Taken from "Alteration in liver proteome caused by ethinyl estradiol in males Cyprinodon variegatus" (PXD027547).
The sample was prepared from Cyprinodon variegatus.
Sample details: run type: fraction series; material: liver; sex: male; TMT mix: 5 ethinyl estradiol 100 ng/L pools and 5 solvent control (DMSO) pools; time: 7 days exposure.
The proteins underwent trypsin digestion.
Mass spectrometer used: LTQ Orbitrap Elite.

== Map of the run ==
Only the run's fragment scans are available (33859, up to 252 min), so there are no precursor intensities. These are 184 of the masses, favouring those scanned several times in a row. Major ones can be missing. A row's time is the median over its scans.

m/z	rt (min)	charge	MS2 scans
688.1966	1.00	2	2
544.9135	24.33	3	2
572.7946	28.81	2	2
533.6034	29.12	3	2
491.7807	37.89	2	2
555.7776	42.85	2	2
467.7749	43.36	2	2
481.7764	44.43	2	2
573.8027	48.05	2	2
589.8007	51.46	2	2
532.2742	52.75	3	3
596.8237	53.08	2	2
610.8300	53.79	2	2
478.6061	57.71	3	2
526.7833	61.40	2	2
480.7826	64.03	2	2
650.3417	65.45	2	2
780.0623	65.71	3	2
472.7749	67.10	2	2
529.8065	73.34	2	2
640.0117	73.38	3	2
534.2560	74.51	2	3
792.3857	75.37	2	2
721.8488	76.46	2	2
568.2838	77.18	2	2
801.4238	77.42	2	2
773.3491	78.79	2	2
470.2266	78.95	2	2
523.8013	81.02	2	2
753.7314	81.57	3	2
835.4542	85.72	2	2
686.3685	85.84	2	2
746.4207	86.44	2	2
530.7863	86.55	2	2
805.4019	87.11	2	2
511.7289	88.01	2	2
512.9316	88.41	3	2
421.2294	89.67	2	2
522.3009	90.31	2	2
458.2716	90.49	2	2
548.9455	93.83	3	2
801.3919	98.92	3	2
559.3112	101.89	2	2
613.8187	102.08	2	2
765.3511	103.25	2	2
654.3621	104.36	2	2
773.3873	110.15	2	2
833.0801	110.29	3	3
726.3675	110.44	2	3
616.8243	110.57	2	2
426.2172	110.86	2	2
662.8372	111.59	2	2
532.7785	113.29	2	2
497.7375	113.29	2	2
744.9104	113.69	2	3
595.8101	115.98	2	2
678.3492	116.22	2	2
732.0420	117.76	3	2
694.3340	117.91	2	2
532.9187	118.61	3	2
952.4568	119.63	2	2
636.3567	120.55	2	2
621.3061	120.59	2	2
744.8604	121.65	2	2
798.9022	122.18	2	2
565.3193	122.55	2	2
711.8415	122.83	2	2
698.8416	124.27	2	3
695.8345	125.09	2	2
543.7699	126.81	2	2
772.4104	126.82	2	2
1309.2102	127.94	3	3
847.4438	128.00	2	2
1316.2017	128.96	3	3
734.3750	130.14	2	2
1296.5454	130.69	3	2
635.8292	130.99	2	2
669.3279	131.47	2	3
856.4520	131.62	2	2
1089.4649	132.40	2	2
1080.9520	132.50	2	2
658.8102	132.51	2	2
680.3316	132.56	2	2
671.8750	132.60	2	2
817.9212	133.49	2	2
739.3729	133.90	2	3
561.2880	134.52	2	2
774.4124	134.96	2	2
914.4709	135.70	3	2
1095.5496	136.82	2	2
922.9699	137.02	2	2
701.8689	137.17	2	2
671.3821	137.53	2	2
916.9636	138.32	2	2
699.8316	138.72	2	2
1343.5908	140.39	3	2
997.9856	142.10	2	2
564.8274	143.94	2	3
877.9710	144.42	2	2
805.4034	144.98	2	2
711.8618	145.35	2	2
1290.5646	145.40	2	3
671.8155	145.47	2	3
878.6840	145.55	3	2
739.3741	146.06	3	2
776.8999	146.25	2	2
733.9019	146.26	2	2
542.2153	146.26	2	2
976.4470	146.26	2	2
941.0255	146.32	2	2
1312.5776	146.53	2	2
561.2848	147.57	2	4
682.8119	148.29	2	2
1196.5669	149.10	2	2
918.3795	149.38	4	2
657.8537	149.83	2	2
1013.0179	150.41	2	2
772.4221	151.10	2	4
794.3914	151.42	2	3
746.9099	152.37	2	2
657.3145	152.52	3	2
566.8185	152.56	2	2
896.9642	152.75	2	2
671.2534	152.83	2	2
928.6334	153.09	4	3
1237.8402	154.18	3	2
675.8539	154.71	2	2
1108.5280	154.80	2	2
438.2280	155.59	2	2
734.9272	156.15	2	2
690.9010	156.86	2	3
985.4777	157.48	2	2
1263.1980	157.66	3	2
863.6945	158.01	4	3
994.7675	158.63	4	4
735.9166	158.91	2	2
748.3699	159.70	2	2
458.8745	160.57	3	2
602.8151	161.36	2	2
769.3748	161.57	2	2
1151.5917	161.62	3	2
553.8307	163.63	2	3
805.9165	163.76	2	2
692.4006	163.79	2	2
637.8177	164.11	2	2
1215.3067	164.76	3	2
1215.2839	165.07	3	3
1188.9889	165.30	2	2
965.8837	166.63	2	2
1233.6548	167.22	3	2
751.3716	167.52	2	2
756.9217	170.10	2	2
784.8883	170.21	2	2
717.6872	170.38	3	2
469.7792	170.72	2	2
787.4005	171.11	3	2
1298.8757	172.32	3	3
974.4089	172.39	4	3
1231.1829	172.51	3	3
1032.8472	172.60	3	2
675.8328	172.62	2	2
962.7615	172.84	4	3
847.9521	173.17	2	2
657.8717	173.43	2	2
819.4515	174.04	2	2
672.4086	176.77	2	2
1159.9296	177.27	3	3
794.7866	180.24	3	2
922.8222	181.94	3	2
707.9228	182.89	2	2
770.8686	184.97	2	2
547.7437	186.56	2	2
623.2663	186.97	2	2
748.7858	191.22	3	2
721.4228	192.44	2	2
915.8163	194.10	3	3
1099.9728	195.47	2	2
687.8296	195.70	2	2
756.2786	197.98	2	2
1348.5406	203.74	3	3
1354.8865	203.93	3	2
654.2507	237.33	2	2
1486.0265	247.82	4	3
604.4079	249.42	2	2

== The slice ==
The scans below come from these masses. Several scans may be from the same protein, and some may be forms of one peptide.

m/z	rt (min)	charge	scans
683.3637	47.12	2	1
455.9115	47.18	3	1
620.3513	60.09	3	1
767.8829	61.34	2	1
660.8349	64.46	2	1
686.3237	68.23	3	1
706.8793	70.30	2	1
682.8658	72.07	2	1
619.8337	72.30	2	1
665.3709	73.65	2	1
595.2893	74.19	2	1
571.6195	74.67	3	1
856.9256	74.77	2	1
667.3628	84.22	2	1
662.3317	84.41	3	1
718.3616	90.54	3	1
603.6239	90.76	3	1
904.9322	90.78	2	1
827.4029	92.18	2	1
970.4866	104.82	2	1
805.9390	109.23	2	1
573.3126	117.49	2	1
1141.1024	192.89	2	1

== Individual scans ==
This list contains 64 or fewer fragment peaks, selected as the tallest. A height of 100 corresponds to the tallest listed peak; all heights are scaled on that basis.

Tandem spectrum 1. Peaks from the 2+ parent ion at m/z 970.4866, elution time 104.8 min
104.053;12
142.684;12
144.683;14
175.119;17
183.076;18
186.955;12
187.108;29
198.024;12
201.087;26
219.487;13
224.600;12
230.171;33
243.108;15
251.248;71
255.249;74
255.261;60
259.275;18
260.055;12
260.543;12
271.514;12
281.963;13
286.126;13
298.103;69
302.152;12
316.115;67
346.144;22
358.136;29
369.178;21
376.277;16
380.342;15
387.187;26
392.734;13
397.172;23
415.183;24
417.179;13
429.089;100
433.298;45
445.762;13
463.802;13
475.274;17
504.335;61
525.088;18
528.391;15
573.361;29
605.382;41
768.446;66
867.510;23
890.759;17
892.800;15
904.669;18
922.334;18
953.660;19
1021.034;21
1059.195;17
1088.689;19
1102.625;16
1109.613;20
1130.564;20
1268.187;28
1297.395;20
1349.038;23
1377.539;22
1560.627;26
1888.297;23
Suggested sequence: EADVMAVDGGQVYTAGK[TMT6plex] 99%
Marked peaks:
immonium M: 104.053
b2-18: 183.076
b2: 201.087
intact tag: 230.171
GGQ internal: 243.108
b3-18: 298.103
VMA internal: 302.152
b3: 316.115
DVM internal: 346.144
DGGQ internal: 358.136
y1: 376.277
a4: 387.187
b4-18: 397.172
b4: 415.183
ADVM internal: 417.179
y2: 433.298
y3: 504.335
y4: 605.382
y5: 768.446
y6: 867.510
y9: 1109.613

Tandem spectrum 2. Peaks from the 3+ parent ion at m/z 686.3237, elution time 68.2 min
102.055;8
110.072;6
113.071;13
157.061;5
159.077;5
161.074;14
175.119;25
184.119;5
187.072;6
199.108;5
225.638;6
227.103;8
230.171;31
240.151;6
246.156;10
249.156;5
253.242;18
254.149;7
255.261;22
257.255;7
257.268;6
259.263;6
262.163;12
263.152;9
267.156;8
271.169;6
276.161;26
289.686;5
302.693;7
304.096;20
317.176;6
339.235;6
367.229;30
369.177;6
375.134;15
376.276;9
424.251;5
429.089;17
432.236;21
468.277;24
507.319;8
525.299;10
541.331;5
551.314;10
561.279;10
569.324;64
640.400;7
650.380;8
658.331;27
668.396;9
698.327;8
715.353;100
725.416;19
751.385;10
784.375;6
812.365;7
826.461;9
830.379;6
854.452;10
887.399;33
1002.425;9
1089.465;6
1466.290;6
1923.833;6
Suggested sequence: [TMT6plex]-HTTVGENSDGN[Deamidated]GPEWAR 99%
Marked peaks:
immonium E: 102.055
immonium H: 110.072
GE-28 internal: 159.077
y1: 175.119
b1(2+): 184.119
GE internal: 187.072
PE-28 internal: 199.108
b2-18(2+): 225.638
PE internal: 227.103
intact tag: 230.171
y2: 246.156
b3-18(2+): 276.161
a1: 339.235
b1: 367.229
y3: 432.236
b2: 468.277
a3: 541.331
b3-18: 551.314
y4: 561.279
b3: 569.324
a4: 640.400
b4-18: 650.380
y5: 658.331
b4: 668.396
y6-17: 698.327
y6: 715.353
b5: 725.416
y7-18: 812.365
a6: 826.461
y7: 830.379
b6: 854.452
y8: 887.399
y9: 1002.425
y10: 1089.465

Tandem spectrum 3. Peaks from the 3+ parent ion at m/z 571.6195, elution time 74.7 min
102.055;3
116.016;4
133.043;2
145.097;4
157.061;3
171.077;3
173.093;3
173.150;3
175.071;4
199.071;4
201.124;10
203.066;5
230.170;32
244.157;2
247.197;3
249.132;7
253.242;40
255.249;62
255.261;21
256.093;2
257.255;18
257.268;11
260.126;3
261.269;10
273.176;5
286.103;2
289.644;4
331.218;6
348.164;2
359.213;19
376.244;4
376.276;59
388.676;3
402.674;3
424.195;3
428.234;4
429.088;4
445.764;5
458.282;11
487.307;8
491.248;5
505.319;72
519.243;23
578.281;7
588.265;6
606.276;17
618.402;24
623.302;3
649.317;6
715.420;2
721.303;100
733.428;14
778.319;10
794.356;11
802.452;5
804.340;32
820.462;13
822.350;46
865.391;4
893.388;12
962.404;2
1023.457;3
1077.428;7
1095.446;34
Suggested sequence: [TMT6plex]-EC[Carbamidomethyl]SDTASDLEK[TMT6plex] 99%
Marked peaks:
immonium E: 102.055
immonium C(cam): 133.043
TA-28 internal: 145.097
TA internal: 173.093
SD-28 internal: 175.071
SD internal: 203.066
intact tag: 230.170
y2-18(2+): 244.157
TAS internal: 260.126
a1: 331.218
b1: 359.213
y1: 376.276
y2-18: 487.307
a2: 491.248
y2: 505.319
b2: 519.243
a3: 578.281
b3-18: 588.265
b3: 606.276
y3: 618.402
y4-18: 715.420
b4: 721.303
y4: 733.428
a5: 794.356
y5-18: 802.452
b5-18: 804.340
y5: 820.462
b5: 822.350
a6: 865.391
b6: 893.388
b7-18: 962.404
b8-18: 1077.428
b8: 1095.446

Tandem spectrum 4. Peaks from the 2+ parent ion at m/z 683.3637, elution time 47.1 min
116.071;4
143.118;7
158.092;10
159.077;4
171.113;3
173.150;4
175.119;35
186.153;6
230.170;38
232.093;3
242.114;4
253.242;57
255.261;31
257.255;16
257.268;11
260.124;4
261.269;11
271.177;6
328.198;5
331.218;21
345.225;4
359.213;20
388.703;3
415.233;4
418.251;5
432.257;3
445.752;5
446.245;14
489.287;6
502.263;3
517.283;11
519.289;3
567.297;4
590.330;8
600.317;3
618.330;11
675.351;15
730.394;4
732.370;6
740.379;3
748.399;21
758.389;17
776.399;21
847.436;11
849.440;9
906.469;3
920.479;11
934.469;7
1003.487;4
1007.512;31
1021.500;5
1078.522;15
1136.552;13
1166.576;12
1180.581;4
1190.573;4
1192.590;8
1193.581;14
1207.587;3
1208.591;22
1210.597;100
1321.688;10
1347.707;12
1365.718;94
Suggested sequence: [TMT6plex]-ESATGTASSGIR 99%
Marked peaks:
y1-17: 158.092
y1: 175.119
intact tag: 230.170
SSG internal: 232.093
SAT-18 internal: 242.114
SAT internal: 260.124
y2-17: 271.177
y3-17: 328.198
a1: 331.218
y3: 345.225
b1: 359.213
y4-17: 415.233
a2: 418.251
y4: 432.257
b2: 446.245
a3: 489.287
y5-17: 502.263
b3: 517.283
y5: 519.289
y6: 590.330
b4-18: 600.317
b4: 618.330
b5: 675.351
y8: 748.399
b6-18: 758.389
b6: 776.399
b7: 847.436
y9: 849.440
a8: 906.469
y10: 920.479
b8: 934.469
b9-18: 1003.487
y11: 1007.512
b9: 1021.500
b10: 1078.522
prec: 1365.718

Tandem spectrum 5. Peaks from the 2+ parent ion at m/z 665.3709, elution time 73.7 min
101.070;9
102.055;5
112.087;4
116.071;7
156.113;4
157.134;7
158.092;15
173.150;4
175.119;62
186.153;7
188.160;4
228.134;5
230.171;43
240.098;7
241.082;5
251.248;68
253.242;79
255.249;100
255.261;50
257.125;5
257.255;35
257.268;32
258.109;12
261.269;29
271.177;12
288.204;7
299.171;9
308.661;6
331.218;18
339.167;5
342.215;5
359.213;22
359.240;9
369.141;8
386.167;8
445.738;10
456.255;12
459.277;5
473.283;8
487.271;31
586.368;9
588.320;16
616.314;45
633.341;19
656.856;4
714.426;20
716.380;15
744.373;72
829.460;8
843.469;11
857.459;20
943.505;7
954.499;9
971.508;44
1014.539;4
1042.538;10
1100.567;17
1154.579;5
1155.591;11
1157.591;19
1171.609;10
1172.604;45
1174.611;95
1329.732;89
Suggested sequence: [TMT6plex]-EQEQLNALR 99%
Marked peaks:
immonium Q: 101.070
immonium E: 102.055
immonium R-17: 112.087
y1-17: 158.092
y1: 175.119
intact tag: 230.171
y2-17: 271.177
y2: 288.204
LNA internal: 299.171
a1: 331.218
y3-17: 342.215
b1: 359.213
y3: 359.240
QEQ internal: 386.167
y4-17: 456.255
a2: 459.277
y4: 473.283
b2: 487.271
y5: 586.368
a3: 588.320
b3: 616.314
prec-17(2+): 656.856
y6: 714.426
a4: 716.380
b4: 744.373
a5: 829.460
y7: 843.469
b5: 857.459
a6: 943.505
y8-17: 954.499
b6: 971.508
a7: 1014.539
b7: 1042.538
prec: 1329.732

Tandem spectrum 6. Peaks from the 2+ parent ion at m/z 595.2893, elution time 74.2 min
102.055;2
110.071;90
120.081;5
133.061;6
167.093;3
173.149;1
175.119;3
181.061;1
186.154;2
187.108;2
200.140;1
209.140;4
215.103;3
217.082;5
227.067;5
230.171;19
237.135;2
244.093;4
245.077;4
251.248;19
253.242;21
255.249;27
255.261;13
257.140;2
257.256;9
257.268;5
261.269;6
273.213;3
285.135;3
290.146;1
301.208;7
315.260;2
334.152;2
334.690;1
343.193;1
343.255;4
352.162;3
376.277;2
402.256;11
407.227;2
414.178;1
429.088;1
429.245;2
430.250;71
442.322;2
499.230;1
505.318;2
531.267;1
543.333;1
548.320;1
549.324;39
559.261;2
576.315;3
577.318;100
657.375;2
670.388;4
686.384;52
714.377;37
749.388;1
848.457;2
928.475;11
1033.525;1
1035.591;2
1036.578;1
Suggested sequence: [TMT6plex]-AEFHVDEN 98%
Marked peaks:
immonium E: 102.055
immonium H: 110.071
immonium F: 120.081
y1: 133.061
VD-28 internal: 187.108
HV-28 internal: 209.140
VD internal: 215.103
intact tag: 230.171
HV internal: 237.135
y2-18: 244.093
y2-17: 245.077
FH-28 internal: 257.140
a1: 273.213
FH internal: 285.135
b1: 301.208
HVD internal: 352.162
a2: 402.256
b5(2+): 407.227
EFH internal: 414.178
b2: 430.250
FHVD internal: 499.230
a3: 549.324
b3: 577.318
a4: 686.384
b4: 714.377
b6: 928.475

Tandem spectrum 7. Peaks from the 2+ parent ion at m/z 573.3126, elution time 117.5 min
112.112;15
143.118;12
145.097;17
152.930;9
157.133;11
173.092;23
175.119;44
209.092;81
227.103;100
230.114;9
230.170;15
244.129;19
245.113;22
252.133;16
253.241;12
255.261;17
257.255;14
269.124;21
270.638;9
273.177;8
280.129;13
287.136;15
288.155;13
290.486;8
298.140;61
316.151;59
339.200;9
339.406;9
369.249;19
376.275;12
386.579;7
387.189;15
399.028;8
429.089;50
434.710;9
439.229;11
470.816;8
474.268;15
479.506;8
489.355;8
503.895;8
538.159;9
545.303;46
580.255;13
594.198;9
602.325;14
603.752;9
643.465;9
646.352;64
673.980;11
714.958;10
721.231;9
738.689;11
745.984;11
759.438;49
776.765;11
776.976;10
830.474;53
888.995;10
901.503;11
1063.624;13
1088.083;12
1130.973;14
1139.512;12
Suggested sequence: [Acetyl]-TTAALTAGLER 99%
Marked peaks:
TA-28 internal: 145.097
TA internal: 173.092
y1: 175.119
b2-18: 227.103
TAG internal: 230.114
TAA internal: 244.129
b2: 245.113
y2-17: 287.136
a3: 288.155
b3-18: 298.140
b3: 316.151
b4: 387.189
y4: 474.268
y5: 545.303
y6: 646.352
y7: 759.438
y8: 830.474
y9: 901.503

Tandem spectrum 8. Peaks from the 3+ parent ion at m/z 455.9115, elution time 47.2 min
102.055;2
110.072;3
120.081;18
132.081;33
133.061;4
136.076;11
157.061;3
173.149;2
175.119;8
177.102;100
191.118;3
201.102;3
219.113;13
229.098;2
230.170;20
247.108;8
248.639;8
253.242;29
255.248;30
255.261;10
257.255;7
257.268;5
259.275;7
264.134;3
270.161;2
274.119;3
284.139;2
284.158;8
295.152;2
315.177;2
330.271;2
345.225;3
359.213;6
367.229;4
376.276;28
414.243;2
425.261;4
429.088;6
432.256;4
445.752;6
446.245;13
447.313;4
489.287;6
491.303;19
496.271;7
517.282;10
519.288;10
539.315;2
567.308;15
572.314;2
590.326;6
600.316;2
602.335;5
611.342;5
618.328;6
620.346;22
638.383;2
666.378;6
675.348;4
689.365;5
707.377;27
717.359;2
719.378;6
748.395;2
Same neutral mass as scan 4, in a different charge state and at about the same time. Shared peaks include scan 4's b4, b5, y1, y3, y4, y5, y6 and y8.
Suggested sequence: [TMT6plex]-ESATGTASSGIR 90%
Marked peaks:
immonium E: 102.055
y1: 175.119
intact tag: 230.170
y3: 345.225
b1: 359.213
y4-18: 414.243
y4: 432.256
b2: 446.245
a3: 489.287
b3: 517.282
y5: 519.288
y6-18: 572.314
y6: 590.326
b4-18: 600.316
b4: 618.328
b5: 675.348
y8: 748.395

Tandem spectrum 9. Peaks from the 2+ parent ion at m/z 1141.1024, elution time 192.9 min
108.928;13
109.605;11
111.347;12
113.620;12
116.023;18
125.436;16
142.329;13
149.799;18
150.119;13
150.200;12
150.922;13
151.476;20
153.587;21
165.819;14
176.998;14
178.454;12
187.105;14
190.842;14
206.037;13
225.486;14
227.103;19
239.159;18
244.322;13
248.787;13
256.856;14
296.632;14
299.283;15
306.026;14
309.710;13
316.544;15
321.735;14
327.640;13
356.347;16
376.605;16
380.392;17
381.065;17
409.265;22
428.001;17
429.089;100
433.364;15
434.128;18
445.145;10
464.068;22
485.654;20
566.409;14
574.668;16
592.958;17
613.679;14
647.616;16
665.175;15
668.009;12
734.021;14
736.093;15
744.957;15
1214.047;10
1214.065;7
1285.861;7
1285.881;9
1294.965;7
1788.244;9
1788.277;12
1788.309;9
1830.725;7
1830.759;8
Suggested sequence: no confident match

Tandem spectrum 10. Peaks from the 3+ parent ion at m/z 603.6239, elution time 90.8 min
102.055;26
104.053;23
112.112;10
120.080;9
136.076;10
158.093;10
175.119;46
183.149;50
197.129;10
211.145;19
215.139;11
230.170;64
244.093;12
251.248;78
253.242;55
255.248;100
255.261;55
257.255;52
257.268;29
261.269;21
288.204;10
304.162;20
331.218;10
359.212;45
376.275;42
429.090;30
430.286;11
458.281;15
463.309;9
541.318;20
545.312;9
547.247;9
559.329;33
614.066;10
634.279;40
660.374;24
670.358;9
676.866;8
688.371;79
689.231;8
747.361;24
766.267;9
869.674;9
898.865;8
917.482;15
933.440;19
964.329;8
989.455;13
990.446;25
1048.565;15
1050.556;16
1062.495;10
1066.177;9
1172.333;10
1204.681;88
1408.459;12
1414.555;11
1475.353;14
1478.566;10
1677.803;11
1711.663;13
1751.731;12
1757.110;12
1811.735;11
Suggested sequence: [TMT6plex]-EVTEMGGELSNEER 99%
Marked peaks:
immonium E: 102.055
immonium M: 104.053
y1-17: 158.093
y1: 175.119
intact tag: 230.170
GGE internal: 244.093
y2: 304.162
a1: 331.218
b1: 359.212
a2: 430.286
b2: 458.281
b3-18: 541.318
y4: 547.247
b3: 559.329
y5: 634.279
a4: 660.374
b4-18: 670.358
b4: 688.371
y6: 747.361
y9: 990.446
b8: 1062.495

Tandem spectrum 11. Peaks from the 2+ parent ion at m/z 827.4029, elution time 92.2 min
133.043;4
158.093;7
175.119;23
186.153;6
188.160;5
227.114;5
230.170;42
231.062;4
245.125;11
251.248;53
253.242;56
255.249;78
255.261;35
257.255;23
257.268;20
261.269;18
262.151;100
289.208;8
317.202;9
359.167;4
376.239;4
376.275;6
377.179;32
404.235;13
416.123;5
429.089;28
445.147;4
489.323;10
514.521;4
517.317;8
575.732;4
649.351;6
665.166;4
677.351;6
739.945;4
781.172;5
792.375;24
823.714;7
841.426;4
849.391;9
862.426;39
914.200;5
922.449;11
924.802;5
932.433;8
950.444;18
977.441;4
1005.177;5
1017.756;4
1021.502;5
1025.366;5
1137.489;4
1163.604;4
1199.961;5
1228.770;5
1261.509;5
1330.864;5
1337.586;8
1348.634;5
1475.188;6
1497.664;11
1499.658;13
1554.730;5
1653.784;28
Suggested sequence: [TMT6plex]-SSLC[Carbamidomethyl]DGTVLDDSR 99%
Marked peaks:
immonium C(cam): 133.043
y1-17: 158.093
y1: 175.119
intact tag: 230.170
y2-17: 245.125
y2: 262.151
a1: 289.208
b1: 317.202
y3-18: 359.167
a2: 376.239
y3: 377.179
b2: 404.235
a3: 489.323
b3: 517.317
a4: 649.351
b4: 677.351
b5: 792.375
b6: 849.391
y8: 862.426
a7: 922.449
b7-18: 932.433
b7: 950.444
y9: 977.441
y10: 1137.489
y12: 1337.586
prec: 1653.784

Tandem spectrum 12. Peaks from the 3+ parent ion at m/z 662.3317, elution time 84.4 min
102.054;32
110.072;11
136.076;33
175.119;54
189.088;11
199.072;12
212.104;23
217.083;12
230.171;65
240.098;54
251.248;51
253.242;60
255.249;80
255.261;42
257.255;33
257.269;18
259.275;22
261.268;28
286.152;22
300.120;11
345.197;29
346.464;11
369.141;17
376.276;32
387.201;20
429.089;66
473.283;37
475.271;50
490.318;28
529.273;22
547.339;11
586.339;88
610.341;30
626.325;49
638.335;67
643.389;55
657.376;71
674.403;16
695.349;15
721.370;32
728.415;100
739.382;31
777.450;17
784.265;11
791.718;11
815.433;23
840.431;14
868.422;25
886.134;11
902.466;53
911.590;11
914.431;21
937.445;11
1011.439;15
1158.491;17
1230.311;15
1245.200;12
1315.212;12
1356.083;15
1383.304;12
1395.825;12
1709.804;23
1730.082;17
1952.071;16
Suggested sequence: [TMT6plex]-LQDAAVEDGGSSPAAPDR 99%
Marked peaks:
immonium E: 102.054
y1: 175.119
intact tag: 230.171
y3: 387.201
y5: 529.273
b3: 586.339
y6: 626.325
b4: 657.376
y7-18: 695.349
b5: 728.415
y10: 914.431
y11-18: 1011.439
y12: 1158.491

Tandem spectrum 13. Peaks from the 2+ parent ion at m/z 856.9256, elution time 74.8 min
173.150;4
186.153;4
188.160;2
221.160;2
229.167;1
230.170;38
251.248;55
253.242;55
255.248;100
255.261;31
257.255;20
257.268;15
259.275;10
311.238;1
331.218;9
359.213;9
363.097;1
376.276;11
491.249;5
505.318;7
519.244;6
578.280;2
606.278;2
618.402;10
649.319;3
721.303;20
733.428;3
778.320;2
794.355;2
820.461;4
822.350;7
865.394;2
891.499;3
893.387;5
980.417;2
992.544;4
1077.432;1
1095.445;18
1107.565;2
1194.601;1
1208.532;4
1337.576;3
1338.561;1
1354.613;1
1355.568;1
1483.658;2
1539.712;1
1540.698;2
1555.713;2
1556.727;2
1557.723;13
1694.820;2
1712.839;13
Same neutral mass as scan 3, in a different charge state and at about the same time. Shared peaks include scan 3's b5, b6, b8, y1, y2, y3, y4 and y5.
Suggested sequence: [TMT6plex]-EC[Carbamidomethyl]SDTASDLEK[TMT6plex] 99%
Marked peaks:
intact tag: 230.170
a1: 331.218
b1: 359.213
C[Carbamidomethyl]SD internal: 363.097
y1: 376.276
a2: 491.249
y2: 505.318
b2: 519.244
a3: 578.280
b3: 606.278
y3: 618.402
b4: 721.303
y4: 733.428
a5: 794.355
y5: 820.461
b5: 822.350
a6: 865.394
y6: 891.499
b6: 893.387
b7: 980.417
y7: 992.544
b8-18: 1077.432
b8: 1095.445
y8: 1107.565
y9: 1194.601
b9: 1208.532
b10: 1337.576
prec: 1712.839

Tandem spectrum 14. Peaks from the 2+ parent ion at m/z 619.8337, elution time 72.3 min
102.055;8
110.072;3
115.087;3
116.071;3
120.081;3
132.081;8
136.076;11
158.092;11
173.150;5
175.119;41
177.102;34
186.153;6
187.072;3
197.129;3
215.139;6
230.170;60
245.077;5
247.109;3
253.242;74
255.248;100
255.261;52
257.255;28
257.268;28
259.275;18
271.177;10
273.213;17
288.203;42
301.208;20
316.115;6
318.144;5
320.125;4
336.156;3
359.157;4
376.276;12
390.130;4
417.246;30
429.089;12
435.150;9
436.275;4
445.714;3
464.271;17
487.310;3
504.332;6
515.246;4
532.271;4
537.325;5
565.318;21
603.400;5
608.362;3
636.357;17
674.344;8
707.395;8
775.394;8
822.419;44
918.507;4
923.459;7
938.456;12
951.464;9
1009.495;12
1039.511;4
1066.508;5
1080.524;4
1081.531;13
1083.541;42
Suggested sequence: [TMT6plex]-AYTAADEIR 99%
Marked peaks:
immonium E: 102.055
immonium Y: 136.076
y1-17: 158.092
y1: 175.119
intact tag: 230.170
y2-17: 271.177
a1: 273.213
y2: 288.203
b1: 301.208
ADE internal: 316.115
YTA-18 internal: 318.144
YTA internal: 336.156
TAAD internal: 359.157
y3: 417.246
a2: 436.275
b2: 464.271
y4-17: 515.246
y4: 532.271
a3: 537.325
b3: 565.318
a4: 608.362
b4: 636.357
y6: 674.344
b5: 707.395
y7: 775.394
b6: 822.419
y8: 938.456
b7: 951.464

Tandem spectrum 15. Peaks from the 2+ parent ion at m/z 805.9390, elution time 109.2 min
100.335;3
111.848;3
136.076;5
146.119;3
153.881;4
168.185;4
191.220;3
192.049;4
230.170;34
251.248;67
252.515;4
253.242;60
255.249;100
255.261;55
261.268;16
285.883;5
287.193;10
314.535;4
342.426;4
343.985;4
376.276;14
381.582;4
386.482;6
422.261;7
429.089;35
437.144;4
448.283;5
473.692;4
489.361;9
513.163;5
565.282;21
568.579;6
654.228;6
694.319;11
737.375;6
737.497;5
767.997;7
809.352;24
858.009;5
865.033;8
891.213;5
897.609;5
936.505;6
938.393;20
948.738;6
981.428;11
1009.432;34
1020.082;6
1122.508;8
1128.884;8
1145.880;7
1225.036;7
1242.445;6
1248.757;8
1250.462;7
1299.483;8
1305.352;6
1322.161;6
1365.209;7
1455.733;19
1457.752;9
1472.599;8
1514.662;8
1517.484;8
Suggested sequence: [TMT6plex]-GYDEDEALLK[TMT6plex] 99%
Marked peaks:
immonium Y: 136.076
intact tag: 230.170
b1: 287.193
y1: 376.276
a2: 422.261
y2: 489.361
b3: 565.282
b4: 694.319
b5: 809.352
b6: 938.393
b7: 1009.432
b8: 1122.508

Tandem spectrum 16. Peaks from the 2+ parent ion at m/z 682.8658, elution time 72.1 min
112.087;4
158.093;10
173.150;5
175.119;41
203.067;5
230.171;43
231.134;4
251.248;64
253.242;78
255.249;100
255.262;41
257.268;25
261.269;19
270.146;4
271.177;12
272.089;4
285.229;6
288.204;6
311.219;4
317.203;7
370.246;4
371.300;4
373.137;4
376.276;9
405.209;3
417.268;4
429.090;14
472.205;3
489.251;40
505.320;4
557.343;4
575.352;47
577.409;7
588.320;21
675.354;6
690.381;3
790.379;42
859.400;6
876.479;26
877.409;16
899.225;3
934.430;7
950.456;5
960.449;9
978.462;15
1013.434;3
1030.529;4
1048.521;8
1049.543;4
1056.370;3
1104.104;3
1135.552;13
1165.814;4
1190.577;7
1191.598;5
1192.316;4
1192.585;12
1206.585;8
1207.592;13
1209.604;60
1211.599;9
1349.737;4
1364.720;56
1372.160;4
Suggested sequence: [TMT6plex]-SGDVSDSTVLR 99%
Marked peaks:
immonium R-17: 112.087
y1-17: 158.093
y1: 175.119
intact tag: 230.171
y2-17: 271.177
y2: 288.204
b1: 317.203
y3-17: 370.246
b3: 489.251
y5-18: 557.343
y5: 575.352
b4: 588.320
b5: 675.354
y6: 690.381
b6: 790.379
b7-18: 859.400
y8: 876.479
b7: 877.409
b8-18: 960.449
b8: 978.462
y10: 1048.521
prec: 1364.720

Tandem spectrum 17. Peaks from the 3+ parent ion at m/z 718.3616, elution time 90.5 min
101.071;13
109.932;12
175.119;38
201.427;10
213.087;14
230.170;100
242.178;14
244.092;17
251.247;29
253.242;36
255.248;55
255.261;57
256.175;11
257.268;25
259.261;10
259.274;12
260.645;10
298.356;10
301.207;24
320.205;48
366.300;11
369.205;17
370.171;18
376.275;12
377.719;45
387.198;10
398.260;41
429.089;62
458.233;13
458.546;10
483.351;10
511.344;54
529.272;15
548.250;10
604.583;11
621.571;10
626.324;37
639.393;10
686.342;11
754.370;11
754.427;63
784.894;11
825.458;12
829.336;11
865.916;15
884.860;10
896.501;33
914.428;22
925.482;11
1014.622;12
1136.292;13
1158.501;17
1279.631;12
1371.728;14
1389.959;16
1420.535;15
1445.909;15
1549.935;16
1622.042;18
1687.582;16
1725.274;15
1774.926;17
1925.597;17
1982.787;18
Compared with scan 12, the neutral mass is about 168.09 Da heavier. The peaks in common include that scan's y1, y3, y5, y6, y10 and y12. Moved by the same mass: scan 12's b3 to 754.427 (b5 here), b4 to 825.458 (b6 here), b5 to 896.501 (b7 here).
Suggested sequence: [TMT6plex]-APLQDAAVEDGGSSPAAPDR 99%
Marked peaks:
immonium Q: 101.071
y1: 175.119
intact tag: 230.170
b1: 301.207
y3-17: 370.171
y3: 387.198
b2: 398.260
y4: 458.233
a3: 483.351
b3: 511.344
y5: 529.272
y17(3+): 548.250
y6: 626.324
b5: 754.427
b6: 825.458
b7: 896.501
y10: 914.428
y12: 1158.501
b11-17: 1279.631

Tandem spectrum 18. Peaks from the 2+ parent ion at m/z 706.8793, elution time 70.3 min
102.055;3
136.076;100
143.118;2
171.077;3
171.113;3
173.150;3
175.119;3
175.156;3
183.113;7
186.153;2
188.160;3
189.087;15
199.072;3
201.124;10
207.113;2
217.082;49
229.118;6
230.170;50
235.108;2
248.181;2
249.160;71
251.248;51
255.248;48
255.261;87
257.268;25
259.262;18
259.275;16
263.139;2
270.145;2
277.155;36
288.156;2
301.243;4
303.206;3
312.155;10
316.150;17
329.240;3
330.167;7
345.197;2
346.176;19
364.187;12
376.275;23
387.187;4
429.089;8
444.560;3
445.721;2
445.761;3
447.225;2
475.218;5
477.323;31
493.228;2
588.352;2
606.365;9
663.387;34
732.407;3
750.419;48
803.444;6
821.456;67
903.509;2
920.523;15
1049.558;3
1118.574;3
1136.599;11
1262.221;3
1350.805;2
Suggested sequence: YLSEVASGETK[TMT6plex] 99%
Marked peaks:
immonium E: 102.055
immonium Y: 136.076
VA-28 internal: 143.118
VA internal: 171.113
LS-18 internal: 183.113
SE-28 internal: 189.087
SE-18 internal: 199.072
LS internal: 201.124
SE internal: 217.082
EV internal: 229.118
intact tag: 230.170
a2: 249.160
b2: 277.155
LSE-18 internal: 312.155
SEV internal: 316.150
LSE internal: 330.167
b3-18: 346.176
b3: 364.187
y1: 376.275
SEVA internal: 387.187
b4-18: 475.218
y2: 477.323
b4: 493.228
y3-18: 588.352
y3: 606.365
y4: 663.387
y5-18: 732.407
y5: 750.419
y6-18: 803.444
y6: 821.456
y7: 920.523
y8: 1049.558
y9: 1136.599

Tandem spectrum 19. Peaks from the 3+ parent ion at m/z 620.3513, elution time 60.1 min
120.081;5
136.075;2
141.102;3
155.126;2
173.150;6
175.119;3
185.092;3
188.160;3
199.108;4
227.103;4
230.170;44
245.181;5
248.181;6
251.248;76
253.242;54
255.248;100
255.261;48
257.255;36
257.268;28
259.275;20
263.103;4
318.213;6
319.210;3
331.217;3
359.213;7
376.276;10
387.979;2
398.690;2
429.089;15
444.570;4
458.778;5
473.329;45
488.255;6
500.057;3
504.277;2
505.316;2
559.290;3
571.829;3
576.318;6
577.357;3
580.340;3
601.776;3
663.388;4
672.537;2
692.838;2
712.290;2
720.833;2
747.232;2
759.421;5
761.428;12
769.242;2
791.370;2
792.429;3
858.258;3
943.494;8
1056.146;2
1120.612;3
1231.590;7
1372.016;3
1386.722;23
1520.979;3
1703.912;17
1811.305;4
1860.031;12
Suggested sequence: [TMT6plex]-EEAK[TMT6plex]PEEDPK[TMT6plex] 90%
Marked peaks:
intact tag: 230.170
a1: 331.217
b1: 359.213
y1: 376.276
b4(2+): 458.778
y2: 473.329
b2: 488.255
b3: 559.290
b6(2+): 571.829
y6: 943.494
b8: 1386.722

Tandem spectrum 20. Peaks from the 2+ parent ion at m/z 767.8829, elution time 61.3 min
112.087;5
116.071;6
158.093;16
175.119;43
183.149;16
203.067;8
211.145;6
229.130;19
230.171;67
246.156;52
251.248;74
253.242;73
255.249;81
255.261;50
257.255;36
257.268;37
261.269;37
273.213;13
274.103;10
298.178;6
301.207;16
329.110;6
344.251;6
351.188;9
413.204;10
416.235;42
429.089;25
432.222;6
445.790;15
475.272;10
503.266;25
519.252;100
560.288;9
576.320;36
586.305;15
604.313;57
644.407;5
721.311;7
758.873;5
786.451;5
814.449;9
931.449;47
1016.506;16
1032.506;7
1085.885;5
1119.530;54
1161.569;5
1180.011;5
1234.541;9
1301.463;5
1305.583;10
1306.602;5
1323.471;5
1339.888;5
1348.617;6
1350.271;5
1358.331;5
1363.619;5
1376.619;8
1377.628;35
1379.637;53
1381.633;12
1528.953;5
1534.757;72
Suggested sequence: [TMT6plex]-ADSTPISDSGEAR 99%
Marked peaks:
immonium R-17: 112.087
y1-17: 158.093
y1: 175.119
y2-17: 229.130
intact tag: 230.171
y2: 246.156
a1: 273.213
SGE internal: 274.103
PIS internal: 298.178
b1: 301.207
PISD internal: 413.204
b2: 416.235
y4: 432.222
a3: 475.272
b3: 503.266
y5: 519.252
a4: 576.320
b4-18: 586.305
b4: 604.313
y7: 721.311
prec-18(2+): 758.873
a6: 786.451
b6: 814.449
y9: 931.449
b8: 1016.506
y10: 1032.506
y11: 1119.530
prec: 1534.757

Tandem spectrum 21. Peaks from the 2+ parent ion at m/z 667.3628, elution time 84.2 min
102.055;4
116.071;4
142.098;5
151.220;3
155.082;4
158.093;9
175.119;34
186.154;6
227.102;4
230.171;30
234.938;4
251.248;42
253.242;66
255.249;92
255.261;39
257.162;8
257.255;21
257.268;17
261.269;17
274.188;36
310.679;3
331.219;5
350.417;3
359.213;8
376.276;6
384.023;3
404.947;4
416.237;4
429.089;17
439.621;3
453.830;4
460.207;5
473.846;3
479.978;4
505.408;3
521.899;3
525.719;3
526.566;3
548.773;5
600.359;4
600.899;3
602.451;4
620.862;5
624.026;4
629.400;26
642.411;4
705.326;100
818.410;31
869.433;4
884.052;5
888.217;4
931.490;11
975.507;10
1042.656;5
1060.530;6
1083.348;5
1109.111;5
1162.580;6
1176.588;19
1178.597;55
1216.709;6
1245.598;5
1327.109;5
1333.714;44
Suggested sequence: [TMT6plex]-EGSSDIIEVR 99%
Marked peaks:
immonium E: 102.055
y1-17: 158.093
y1: 175.119
intact tag: 230.171
y2-17: 257.162
y2: 274.188
a1: 331.219
b1: 359.213
b2: 416.237
y5: 629.400
b5: 705.326
b6: 818.410
b7: 931.490
y9: 975.507
b8: 1060.530
prec: 1333.714

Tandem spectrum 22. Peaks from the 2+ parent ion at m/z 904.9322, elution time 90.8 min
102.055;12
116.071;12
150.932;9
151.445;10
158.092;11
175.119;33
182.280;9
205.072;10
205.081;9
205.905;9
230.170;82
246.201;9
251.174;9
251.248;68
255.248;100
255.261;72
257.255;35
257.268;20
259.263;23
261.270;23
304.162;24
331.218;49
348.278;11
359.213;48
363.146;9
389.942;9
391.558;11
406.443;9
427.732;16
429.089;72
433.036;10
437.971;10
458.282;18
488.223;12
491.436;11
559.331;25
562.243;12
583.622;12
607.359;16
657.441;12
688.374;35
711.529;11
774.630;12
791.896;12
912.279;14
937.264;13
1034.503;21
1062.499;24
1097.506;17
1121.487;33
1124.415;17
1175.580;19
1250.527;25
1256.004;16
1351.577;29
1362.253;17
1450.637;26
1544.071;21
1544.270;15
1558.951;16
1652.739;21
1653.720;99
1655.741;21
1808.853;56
The same neutral mass as scan 10, in a different charge state and at about the same time. Shared peaks include scan 10's b1, b2, b3, b4, b8, y1 and y2.
Suggested sequence: [TMT6plex]-EVTEMGGELSNEER 99%
Marked peaks:
immonium E: 102.055
y1-17: 158.092
y1: 175.119
intact tag: 230.170
y2: 304.162
a1: 331.218
b1: 359.213
b2: 458.282
b3: 559.331
b4: 688.374
a8: 1034.503
b8: 1062.499
y10: 1121.487
b9: 1175.580
y11: 1250.527
y12: 1351.577
y13: 1450.637
prec: 1808.853

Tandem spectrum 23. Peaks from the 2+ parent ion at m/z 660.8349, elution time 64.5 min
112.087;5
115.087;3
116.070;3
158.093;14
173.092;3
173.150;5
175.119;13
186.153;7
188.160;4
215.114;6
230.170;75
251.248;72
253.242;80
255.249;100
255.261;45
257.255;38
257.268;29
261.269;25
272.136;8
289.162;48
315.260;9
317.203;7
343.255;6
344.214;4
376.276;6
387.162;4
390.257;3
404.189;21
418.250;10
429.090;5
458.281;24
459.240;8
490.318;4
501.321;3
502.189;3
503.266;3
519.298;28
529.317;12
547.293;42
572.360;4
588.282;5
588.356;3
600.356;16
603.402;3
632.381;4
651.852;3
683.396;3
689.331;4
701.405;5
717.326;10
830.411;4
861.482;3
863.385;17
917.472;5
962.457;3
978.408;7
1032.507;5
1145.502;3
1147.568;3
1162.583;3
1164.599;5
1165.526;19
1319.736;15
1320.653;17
Suggested sequence: [TMT6plex]-LDAATTDDGGR 99%
Marked peaks:
immonium R-17: 112.087
y1-17: 158.093
y1: 175.119
y2-17: 215.114
intact tag: 230.170
y3-17: 272.136
y3: 289.162
a1: 315.260
b1: 343.255
y4-17: 387.162
y4: 404.189
b2: 458.281
a3: 501.321
y5-17: 502.189
b3: 529.317
a4: 572.360
b4: 600.356
b5-18: 683.396
b5: 701.405
y9: 863.385
b7: 917.472
y10: 978.408
b8: 1032.507
prec: 1320.653

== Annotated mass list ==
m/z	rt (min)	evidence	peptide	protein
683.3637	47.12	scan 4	[TMT6plex]-ESATGTASSGIR	Serotransferrin (A0A3Q2DRA0)
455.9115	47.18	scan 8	[TMT6plex]-ESATGTASSGIR	Serotransferrin (A0A3Q2DRA0)
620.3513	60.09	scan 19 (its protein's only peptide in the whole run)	[TMT6plex]-EEAK[TMT6plex]PEEDPK[TMT6plex]	Nucleosome assembly protein 1-like 4a (A0A3Q2DNG1) (rests on one peptide)
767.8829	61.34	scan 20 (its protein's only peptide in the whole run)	[TMT6plex]-ADSTPISDSGEAR	ADP-ribosylation factor GTPase activating protein 3 (A0A3Q2FTC0) (rests on one peptide)
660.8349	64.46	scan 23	[TMT6plex]-LDAATTDDGGR	Hemopexin (A0A3Q2CMJ7)
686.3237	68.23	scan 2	[TMT6plex]-HTTVGENSDGN[Deamidated]GPEWAR	Serotransferrin (A0A3Q2DRA0)
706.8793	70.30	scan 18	YLSEVASGETK[TMT6plex]	Tyrosine 3-monooxygenase/tryptophan 5-monooxygenase activation protein beta (A0A3Q2D2A7)
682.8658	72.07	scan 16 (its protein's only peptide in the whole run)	[TMT6plex]-SGDVSDSTVLR	Fas (TNFRSF6) associated factor 1 (A0A3Q2EK99) (rests on one peptide)
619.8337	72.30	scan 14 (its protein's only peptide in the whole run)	[TMT6plex]-AYTAADEIR	Si:ch211-107o10.3 (A0A3Q2D4U4) (rests on one peptide)
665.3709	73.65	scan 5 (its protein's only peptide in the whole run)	[TMT6plex]-EQEQLNALR	ATPase inhibitor, mitochondrial (A0A3Q2EIA6) (rests on one peptide)
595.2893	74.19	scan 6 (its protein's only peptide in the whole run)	[TMT6plex]-AEFHVDEN	Serpin domain-containing protein (A0A3Q2DLZ7) (rests on one peptide)
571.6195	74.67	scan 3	[TMT6plex]-EC[Carbamidomethyl]SDTASDLEK[TMT6plex]	Serotransferrin (A0A3Q2DRA0)
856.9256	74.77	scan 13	[TMT6plex]-EC[Carbamidomethyl]SDTASDLEK[TMT6plex]	Serotransferrin (A0A3Q2DRA0)
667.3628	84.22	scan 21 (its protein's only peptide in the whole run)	[TMT6plex]-EGSSDIIEVR	Sushi domain containing 2 (A0A3Q2DGF0) (rests on one peptide)
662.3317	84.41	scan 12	[TMT6plex]-LQDAAVEDGGSSPAAPDR	Hemopexin (A0A3Q2CMJ7)
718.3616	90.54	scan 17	[TMT6plex]-APLQDAAVEDGGSSPAAPDR	Hemopexin (A0A3Q2CMJ7)
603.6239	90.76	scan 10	[TMT6plex]-EVTEMGGELSNEER	a variant or close relative of Tyrosine 3-monooxygenase/tryptophan 5-monooxygenase activation protein beta (A0A3Q2D2A7)
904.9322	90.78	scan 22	[TMT6plex]-EVTEMGGELSNEER	a variant or close relative of Tyrosine 3-monooxygenase/tryptophan 5-monooxygenase activation protein beta (A0A3Q2D2A7)
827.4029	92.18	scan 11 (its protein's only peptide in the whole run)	[TMT6plex]-SSLC[Carbamidomethyl]DGTVLDDSR	peptidylprolyl isomerase (A0A3Q2CR37) (rests on one peptide)
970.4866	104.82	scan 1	EADVMAVDGGQVYTAGK[TMT6plex]	Serotransferrin (A0A3Q2DRA0)
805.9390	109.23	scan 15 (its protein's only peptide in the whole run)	[TMT6plex]-GYDEDEALLK[TMT6plex]	Rapunzel 4 (A0A3Q2CU70) (rests on one peptide)
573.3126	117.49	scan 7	[Acetyl]-TTAALTAGLER	Ragulator complex protein LAMTOR4 (A0A3Q2FLR3)
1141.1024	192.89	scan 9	no label	-

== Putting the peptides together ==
- Scans 1, 2, 3, 4, 8 and 13: 4 peptides of Serotransferrin (A0A3Q2DRA0). These scans cover residues 330-341, 387-403, 543-559 and 669-679 of its 689 residues.
- Scans 10, 18 and 22: 2 peptides of Tyrosine 3-monooxygenase/tryptophan 5-monooxygenase activation protein beta (A0A3Q2D2A7) or of its close relatives.
- Scans 12, 17 and 23: 3 peptides of Hemopexin (A0A3Q2CMJ7). These scans cover residues 21-40 and 247-257 of its 430 residues.